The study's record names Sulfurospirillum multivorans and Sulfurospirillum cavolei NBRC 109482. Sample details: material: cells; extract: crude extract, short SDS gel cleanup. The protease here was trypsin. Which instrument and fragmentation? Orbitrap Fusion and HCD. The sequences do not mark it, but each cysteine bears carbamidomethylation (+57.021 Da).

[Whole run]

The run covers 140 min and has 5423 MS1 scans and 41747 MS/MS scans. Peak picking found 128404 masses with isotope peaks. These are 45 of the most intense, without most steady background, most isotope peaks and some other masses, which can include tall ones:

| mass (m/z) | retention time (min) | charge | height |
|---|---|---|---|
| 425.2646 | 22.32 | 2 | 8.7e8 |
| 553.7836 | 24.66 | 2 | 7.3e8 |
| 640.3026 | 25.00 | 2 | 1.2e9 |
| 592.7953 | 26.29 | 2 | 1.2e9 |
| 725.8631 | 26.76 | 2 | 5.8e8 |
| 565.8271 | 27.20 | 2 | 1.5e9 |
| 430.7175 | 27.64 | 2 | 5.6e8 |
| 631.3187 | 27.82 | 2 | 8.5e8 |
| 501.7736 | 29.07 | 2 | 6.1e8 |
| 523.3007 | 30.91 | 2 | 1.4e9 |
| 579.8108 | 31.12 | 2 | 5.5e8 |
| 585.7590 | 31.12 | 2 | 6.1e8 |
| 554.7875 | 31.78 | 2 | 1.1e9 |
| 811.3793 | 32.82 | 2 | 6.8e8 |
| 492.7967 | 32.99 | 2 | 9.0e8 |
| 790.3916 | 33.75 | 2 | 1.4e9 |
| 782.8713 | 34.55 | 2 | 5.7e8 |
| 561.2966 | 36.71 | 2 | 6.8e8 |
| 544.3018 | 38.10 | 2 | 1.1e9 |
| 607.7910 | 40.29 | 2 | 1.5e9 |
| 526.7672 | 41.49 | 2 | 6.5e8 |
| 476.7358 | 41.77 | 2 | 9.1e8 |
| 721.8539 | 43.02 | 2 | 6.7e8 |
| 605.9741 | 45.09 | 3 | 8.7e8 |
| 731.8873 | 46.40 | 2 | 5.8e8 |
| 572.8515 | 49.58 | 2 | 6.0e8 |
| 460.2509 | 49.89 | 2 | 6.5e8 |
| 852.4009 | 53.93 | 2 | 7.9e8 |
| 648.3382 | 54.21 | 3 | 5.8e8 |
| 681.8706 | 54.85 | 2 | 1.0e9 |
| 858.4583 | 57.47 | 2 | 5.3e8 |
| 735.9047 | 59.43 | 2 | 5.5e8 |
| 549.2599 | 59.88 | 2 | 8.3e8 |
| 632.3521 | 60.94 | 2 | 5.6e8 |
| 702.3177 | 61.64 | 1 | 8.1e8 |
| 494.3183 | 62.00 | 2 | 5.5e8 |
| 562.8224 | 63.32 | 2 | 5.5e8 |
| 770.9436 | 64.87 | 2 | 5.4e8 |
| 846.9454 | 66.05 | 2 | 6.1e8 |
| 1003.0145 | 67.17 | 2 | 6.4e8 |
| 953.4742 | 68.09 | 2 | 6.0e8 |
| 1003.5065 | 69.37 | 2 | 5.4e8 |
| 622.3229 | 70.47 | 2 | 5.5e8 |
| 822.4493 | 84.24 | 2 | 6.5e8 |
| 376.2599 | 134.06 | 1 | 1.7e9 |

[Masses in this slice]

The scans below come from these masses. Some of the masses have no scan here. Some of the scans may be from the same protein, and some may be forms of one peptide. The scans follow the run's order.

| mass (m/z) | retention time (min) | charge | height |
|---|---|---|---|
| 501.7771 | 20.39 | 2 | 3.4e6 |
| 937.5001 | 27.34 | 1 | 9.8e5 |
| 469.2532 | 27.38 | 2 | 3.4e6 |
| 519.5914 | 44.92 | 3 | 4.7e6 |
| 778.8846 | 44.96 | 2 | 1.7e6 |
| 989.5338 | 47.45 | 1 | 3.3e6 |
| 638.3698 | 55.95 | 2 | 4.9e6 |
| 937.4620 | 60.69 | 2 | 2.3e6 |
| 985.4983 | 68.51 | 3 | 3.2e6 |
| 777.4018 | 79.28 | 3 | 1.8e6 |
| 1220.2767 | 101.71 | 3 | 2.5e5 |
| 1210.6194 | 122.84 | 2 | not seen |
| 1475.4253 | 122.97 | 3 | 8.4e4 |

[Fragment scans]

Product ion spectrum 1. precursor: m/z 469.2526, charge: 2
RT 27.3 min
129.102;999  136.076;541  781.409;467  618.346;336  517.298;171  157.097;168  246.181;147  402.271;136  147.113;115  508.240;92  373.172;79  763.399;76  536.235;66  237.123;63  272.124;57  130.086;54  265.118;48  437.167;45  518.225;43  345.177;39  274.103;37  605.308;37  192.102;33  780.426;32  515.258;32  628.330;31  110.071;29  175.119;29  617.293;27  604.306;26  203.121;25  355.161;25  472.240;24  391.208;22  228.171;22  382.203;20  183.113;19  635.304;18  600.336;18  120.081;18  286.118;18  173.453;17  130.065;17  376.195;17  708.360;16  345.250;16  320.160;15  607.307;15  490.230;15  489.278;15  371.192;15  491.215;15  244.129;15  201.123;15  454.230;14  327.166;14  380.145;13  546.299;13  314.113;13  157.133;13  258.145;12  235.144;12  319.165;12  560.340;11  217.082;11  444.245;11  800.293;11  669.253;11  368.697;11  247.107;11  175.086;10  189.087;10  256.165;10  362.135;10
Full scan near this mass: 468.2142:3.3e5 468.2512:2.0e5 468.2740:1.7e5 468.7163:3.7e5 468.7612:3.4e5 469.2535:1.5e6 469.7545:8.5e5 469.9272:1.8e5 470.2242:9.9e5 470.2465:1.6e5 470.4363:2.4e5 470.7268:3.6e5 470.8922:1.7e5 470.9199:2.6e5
Peaks accounted for:
y1 147.113
y2 246.181
y3 345.250
y4 402.271
y5 517.298
y6 618.346
y7 781.409
y7++ 391.208
b2 157.097
b3 320.160
b5 536.235
y1-NH3 130.086
y2-H2O 228.171
y6-H2O 600.336
y7-H2O 763.399
y7-H2O++ 382.203
b5-H2O 518.225
a2 129.102
a5 508.240
internal TD-CO 189.087
internal TD 217.082
internal YT-CO 237.123
internal YT-H2O 247.107
internal GVV 256.165
internal YT 265.118
internal DGV 272.124
internal TDG 274.103
internal YTD-H2O 362.135
internal DGVV 371.192
internal TDGV 373.172
internal YTD 380.145
internal YTDG 437.167
Imm-Y 136.076
Ranking:
- GVYTDGVVK - 99%

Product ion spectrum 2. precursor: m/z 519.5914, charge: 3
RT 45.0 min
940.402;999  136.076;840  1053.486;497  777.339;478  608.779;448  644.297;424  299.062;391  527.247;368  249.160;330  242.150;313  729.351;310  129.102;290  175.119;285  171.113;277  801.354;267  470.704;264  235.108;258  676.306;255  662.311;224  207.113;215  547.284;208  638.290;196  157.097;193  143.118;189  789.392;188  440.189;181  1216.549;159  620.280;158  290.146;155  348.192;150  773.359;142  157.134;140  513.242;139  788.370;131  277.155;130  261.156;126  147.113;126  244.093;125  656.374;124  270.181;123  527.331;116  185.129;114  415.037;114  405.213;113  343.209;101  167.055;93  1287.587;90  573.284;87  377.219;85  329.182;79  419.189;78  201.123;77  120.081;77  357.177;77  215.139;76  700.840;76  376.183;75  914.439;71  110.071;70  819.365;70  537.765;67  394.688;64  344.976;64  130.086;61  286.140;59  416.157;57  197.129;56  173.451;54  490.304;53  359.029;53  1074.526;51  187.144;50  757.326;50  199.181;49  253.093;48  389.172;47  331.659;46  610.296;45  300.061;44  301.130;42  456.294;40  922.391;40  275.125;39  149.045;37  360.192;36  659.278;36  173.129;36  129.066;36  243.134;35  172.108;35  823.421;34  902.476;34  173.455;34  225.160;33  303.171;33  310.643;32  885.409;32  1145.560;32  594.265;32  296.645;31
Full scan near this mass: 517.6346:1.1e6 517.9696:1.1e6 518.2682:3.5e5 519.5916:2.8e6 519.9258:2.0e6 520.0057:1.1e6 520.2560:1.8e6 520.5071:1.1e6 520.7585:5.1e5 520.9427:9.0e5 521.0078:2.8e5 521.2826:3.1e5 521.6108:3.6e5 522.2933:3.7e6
Peaks accounted for:
y1 175.119
y2 290.146
y3 419.189
y4 547.284
y5 662.311
y5++ 331.659
y6 777.339
y6++ 389.172
y7 940.402
y7++ 470.704
y8 1053.486
y8++ 527.247
y9 1216.549
y9++ 608.779
y10 1287.587
y10++ 644.297
y11++ 700.840
y12++ 729.351
b2 157.097
b3 270.181
y7-H2O 922.391
a2 129.102
internal GL-CO 143.118
internal LA-CO 157.134
internal GL 171.113
internal LA 185.129
internal AY-CO 207.113
internal AY 235.108
internal GLA 242.150
internal YL-CO 249.160
internal YL 277.155
internal LAY 348.192
internal GLAY 405.213
Imm-Y 136.076
Ranking:
- VGLAYLYDDKEDR - 99%

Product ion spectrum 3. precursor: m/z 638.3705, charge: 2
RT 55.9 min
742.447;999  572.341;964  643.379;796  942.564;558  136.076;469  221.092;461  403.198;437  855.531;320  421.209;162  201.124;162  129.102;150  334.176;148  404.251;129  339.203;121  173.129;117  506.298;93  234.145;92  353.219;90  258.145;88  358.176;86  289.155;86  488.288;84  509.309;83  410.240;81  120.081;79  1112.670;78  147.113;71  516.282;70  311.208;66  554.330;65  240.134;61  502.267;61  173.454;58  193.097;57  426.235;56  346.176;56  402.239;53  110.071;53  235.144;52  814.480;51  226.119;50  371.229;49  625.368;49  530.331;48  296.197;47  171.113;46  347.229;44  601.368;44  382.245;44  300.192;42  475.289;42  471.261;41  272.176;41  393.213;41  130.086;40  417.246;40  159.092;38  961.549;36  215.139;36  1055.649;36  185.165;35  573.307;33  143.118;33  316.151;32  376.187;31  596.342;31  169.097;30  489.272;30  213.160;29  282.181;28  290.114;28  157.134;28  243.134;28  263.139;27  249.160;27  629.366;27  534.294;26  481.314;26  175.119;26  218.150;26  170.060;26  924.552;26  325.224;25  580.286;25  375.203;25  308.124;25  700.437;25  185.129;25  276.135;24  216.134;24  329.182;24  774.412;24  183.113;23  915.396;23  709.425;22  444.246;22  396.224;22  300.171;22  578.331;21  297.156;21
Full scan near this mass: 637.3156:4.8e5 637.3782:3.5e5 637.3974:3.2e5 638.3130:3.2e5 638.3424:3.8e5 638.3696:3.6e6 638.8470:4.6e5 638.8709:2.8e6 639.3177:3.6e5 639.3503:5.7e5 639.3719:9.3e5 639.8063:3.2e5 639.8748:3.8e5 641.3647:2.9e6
Peaks accounted for:
y1 147.113
y2 234.145
y3 347.229
y4 404.251
y5 475.289
y6 572.341
y7 643.379
y8 742.447
y9 855.531
y10 942.564
y11 1055.649
y12 1112.670
b2 221.092
b3 334.176
b4 421.209
b5 534.294
y1-H2O 129.102
y1-NH3 130.086
y2-H2O 216.134
y6-H2O 554.330
y7-H2O 625.368
y10-H2O 924.552
b4-H2O 403.198
b5-H2O 516.282
a2 193.097
a4 393.213
a5 506.298
parent-H2O++ 629.366
internal GL-CO 143.118
internal AP 169.097
internal GL 171.113
internal LS-CO 173.129
internal LS-H2O 183.113
internal IV-CO 185.165
internal LS 201.124
internal IV 213.160
internal PAG 226.119
internal APA 240.134
internal GLS 258.145
internal SIV-H2O 282.181
internal APAG 297.156
internal SIV 300.192
internal AGLS 329.182
internal VAPA 339.203
internal GLSI 371.229
internal PAGLS 426.235
Imm-Y 136.076
Ranking:
- YGLSIVAPAGLSK - 99%

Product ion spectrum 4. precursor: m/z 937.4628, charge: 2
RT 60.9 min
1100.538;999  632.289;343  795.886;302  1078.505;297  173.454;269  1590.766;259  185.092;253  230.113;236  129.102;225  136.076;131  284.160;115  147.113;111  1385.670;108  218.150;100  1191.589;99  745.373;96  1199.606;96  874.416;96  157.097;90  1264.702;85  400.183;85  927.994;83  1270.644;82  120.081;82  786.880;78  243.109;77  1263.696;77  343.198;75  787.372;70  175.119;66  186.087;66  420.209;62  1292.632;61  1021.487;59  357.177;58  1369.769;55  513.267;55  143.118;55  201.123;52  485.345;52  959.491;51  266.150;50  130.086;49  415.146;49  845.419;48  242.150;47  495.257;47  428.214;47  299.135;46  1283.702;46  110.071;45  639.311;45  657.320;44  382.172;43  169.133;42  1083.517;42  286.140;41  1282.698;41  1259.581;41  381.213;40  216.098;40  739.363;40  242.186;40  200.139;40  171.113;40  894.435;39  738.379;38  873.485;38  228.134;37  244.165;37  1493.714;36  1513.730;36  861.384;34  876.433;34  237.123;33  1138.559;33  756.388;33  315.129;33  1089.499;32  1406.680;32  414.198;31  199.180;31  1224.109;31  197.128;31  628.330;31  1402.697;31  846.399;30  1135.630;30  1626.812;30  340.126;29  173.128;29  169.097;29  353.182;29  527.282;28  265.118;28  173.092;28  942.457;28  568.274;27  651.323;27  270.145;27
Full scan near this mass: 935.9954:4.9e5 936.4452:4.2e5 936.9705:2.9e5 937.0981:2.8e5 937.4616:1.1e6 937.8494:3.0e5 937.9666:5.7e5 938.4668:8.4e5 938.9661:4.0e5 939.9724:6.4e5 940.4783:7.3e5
Peaks accounted for:
y1 147.113
y2 218.150
y4 420.209
y6 632.289
y7 745.373
y8 874.416
y9 1021.487
y10 1078.505
y11 1191.589
y12 1292.632
y13 1406.680
y14 1493.714
y15 1590.766
y15++ 795.886
y16++ 845.419
b2 185.092
b3 284.160
b4 381.213
y1-H2O 129.102
y1-NH3 130.086
y2-H2O 200.139
y2-NH3 201.123
y15-H2O++ 786.880
y15-NH3++ 787.372
b3-H2O 266.150
a2 157.097
internal PSN 299.135
internal PSNT 400.183
internal PDSD 415.146
internal PVPSN 495.257
internal PSNTL 513.267
Imm-F 120.081
Ranking:
- SPVPSNTLGFELPDSDAK - 99%

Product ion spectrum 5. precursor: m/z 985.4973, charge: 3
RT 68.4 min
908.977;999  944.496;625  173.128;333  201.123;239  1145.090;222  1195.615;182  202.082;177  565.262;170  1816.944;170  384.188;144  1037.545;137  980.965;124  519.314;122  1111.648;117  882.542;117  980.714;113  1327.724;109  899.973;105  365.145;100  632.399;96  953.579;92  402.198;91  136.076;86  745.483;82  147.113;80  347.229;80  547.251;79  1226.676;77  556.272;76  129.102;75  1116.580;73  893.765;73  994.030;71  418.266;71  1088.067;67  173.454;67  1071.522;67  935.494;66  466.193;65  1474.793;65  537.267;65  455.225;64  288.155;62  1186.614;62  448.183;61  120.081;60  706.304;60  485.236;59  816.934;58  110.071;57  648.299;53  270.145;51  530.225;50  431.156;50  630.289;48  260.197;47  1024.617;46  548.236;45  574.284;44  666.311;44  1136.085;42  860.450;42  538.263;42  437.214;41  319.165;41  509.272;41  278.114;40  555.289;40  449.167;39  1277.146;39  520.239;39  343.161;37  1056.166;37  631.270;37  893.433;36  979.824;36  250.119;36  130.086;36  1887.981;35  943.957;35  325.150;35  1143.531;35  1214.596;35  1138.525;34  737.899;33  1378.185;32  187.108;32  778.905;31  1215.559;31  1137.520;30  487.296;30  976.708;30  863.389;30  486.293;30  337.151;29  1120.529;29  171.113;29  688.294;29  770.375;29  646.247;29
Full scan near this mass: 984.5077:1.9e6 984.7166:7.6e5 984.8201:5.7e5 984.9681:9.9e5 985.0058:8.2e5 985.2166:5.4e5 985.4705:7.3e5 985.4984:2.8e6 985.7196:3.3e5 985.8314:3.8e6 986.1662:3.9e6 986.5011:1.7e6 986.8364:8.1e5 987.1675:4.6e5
Peaks accounted for:
y1 147.113
y2 260.197
y3 347.229
y4 418.266
y5 519.314
y6 632.399
y7 745.483
y8 882.542
y9 953.579
y10 1024.617
y11 1111.648
y12 1226.676
y13 1327.724
y14 1474.793
y14++ 737.899
y16++ 816.934
y17++ 860.450
y18 1816.944
y18++ 908.977
y19 1887.981
y19++ 944.496
y20++ 994.030
y21++ 1037.545
y22++ 1088.067
y23++ 1116.580
y24++ 1145.090
y25++ 1195.615
y26++ 1277.146
b2 201.123
b3 288.155
b4 402.198
b5 565.262
b6 666.311
y1-H2O 129.102
y1-NH3 130.086
y18-H2O++ 899.973
y19-H2O++ 935.494
y24-H2O++ 1136.085
y25-H2O++ 1186.614
b3-H2O 270.145
b4-H2O 384.188
b5-H2O 547.251
b5-NH3 548.236
b6-H2O 648.299
b7-NH3 706.304
b9-H2O 863.389
b12-H2O 1120.529
a2 173.128
a5 537.267
parent-NH3+++ 979.824
internal VA 171.113
internal VS 187.108
internal SN 202.082
internal NY-CO 250.119
internal NY 278.114
internal PSGT 343.161
internal SNY 365.145
internal SNYT 466.193
Imm-H 110.071
Imm-F 120.081
Imm-Y 136.076
Ranking:
- TVSNYTGGTSVAPSGTFTDSAAHLLTASLK - 99%

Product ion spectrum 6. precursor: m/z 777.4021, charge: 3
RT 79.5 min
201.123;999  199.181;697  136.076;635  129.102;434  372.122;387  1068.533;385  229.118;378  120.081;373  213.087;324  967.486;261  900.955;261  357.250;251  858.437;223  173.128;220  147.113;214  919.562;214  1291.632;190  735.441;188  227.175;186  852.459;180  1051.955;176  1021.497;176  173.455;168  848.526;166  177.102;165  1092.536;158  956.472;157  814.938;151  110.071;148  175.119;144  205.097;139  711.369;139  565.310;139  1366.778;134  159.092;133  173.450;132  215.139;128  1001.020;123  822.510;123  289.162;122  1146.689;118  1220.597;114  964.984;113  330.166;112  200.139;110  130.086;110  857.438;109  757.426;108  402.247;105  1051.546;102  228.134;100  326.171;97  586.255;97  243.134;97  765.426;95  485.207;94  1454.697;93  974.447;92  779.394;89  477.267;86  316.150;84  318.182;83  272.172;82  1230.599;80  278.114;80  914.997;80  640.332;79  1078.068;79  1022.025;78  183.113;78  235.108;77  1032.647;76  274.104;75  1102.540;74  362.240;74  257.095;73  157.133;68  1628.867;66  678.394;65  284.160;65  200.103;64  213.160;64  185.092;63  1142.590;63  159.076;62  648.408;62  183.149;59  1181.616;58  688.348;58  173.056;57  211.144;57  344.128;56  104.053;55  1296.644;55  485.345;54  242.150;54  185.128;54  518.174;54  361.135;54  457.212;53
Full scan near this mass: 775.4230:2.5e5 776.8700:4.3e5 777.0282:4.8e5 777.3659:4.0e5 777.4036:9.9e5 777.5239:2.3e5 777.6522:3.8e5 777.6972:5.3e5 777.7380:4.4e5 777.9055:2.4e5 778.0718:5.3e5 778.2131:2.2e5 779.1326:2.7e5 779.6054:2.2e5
Peaks accounted for:
y1 147.113
y3 357.250
y4 485.345
y5 648.408
y6 735.441
y7 848.526
y8 919.562
y9 1032.647
y10 1146.689
y12 1366.778
y13++ 757.426
y14 1628.867
y14++ 814.938
y16++ 914.997
y18++ 1001.020
y19++ 1051.546
b2 229.118
b3 330.166
y1-H2O 129.102
y1-NH3 130.086
a2 201.123
internal TGD 274.104
internal DSI 316.150
internal TGDS 361.135
Imm-F 120.081
Imm-Y 136.076
Ranking:
- DLTGDSIDFGYNLALSYKPIK - 99%

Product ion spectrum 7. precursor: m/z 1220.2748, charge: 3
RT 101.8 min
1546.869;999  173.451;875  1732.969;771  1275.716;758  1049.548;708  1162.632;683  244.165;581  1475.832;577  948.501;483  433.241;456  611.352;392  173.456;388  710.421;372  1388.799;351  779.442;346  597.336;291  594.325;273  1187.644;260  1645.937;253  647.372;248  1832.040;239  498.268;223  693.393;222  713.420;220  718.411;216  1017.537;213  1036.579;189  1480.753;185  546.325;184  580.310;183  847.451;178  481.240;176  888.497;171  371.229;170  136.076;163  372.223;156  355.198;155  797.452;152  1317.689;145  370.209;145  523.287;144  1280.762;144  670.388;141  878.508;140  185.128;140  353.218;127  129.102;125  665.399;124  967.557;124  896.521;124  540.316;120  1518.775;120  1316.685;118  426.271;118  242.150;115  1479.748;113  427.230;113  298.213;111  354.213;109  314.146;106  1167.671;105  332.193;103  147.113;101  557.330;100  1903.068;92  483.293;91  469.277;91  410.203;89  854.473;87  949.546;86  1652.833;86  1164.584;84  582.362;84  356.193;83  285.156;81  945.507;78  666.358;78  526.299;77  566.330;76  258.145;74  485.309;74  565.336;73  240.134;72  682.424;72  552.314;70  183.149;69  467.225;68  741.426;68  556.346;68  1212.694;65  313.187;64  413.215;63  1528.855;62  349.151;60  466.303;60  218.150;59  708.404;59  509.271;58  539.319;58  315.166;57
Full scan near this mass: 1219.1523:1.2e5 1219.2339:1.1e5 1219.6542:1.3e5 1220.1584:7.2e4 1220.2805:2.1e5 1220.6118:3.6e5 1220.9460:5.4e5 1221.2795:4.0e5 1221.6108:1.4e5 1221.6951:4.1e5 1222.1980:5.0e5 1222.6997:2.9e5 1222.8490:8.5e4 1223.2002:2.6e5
Peaks accounted for: no ion series assigned
Ranking: none found

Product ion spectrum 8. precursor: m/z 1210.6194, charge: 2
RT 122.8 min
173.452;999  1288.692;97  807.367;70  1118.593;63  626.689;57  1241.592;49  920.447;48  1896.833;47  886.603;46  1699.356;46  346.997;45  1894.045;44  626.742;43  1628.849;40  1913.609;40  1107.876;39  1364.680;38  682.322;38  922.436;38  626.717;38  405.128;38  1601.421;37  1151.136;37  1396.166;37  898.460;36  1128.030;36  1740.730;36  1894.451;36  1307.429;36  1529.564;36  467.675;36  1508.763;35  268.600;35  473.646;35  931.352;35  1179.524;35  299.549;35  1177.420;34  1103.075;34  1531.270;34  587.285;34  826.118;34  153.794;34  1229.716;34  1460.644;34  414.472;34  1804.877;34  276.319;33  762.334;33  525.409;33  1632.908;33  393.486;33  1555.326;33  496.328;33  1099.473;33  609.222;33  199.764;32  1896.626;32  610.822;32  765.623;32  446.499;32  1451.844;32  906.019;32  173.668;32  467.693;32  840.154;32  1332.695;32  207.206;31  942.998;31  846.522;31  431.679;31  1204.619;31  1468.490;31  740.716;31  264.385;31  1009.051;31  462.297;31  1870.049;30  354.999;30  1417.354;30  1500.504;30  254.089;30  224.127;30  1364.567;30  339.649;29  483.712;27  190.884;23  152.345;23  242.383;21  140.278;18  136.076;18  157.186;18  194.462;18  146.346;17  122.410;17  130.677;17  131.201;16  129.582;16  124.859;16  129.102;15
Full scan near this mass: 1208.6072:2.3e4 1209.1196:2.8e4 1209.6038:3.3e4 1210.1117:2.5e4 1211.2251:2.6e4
Peaks accounted for: no ion series assigned
Ranking: no peptide assigned

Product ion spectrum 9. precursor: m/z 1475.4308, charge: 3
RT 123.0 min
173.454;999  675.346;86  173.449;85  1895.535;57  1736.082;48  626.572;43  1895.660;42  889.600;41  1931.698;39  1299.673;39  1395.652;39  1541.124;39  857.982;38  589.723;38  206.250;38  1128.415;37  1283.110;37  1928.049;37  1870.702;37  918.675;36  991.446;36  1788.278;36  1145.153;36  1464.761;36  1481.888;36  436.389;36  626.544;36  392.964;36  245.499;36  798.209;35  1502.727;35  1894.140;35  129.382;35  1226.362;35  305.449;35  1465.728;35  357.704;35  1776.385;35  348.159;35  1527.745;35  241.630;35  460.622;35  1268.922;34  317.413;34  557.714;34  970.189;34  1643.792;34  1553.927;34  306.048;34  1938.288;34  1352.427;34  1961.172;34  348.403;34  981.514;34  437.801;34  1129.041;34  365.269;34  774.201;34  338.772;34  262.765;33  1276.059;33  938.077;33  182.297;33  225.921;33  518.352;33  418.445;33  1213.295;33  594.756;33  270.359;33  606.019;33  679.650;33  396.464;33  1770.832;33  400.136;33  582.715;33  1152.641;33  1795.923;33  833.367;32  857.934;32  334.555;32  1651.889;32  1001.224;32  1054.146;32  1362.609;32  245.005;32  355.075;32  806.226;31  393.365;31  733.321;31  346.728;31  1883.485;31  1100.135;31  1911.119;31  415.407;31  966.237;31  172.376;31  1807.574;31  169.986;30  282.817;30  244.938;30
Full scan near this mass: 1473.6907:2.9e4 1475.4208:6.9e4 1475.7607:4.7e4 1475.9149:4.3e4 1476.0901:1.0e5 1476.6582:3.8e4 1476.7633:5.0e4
Peaks accounted for: no ion series assigned
Ranking: no reliable match

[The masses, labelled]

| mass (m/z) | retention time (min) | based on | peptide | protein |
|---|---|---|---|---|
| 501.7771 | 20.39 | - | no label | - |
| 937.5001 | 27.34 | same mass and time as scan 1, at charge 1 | GVYTDGVVK | Outer membrane protein (A0AA86AJC3) |
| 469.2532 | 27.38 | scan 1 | GVYTDGVVK | Outer membrane protein (A0AA86AJC3) |
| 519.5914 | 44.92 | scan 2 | VGLAYLYDDKEDR | Outer membrane protein (A0AA86AJC3) |
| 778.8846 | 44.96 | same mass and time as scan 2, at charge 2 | VGLAYLYDDKEDR | Outer membrane protein (A0AA86AJC3) |
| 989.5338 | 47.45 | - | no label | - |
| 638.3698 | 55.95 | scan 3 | YGLSIVAPAGLSK | Outer membrane protein (A0AA86AJC3) |
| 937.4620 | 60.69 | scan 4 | SPVPSNTLGFELPDSDAK | Outer membrane protein (A0AA86AJC3) |
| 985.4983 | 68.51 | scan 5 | TVSNYTGGTSVAPSGTFTDSAAHLLTASLK | Outer membrane protein (A0AA86AJC3) |
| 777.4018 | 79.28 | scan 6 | DLTGDSIDFGYNLALSYKPIK | Outer membrane protein (A0AA86AJC3) |
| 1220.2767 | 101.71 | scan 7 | no label | - |
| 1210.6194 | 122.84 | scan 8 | no label | - |
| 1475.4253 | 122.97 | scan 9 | no label | - |

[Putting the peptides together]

- Scans 1, 2, 3, 4, 5 and 6: 6 peptides of Outer membrane protein (SMUL_0192, A0AA86AJC3). These scans cover residues 112-124, 165-173, 186-206, 328-345 and 361-403 of its 406 residues.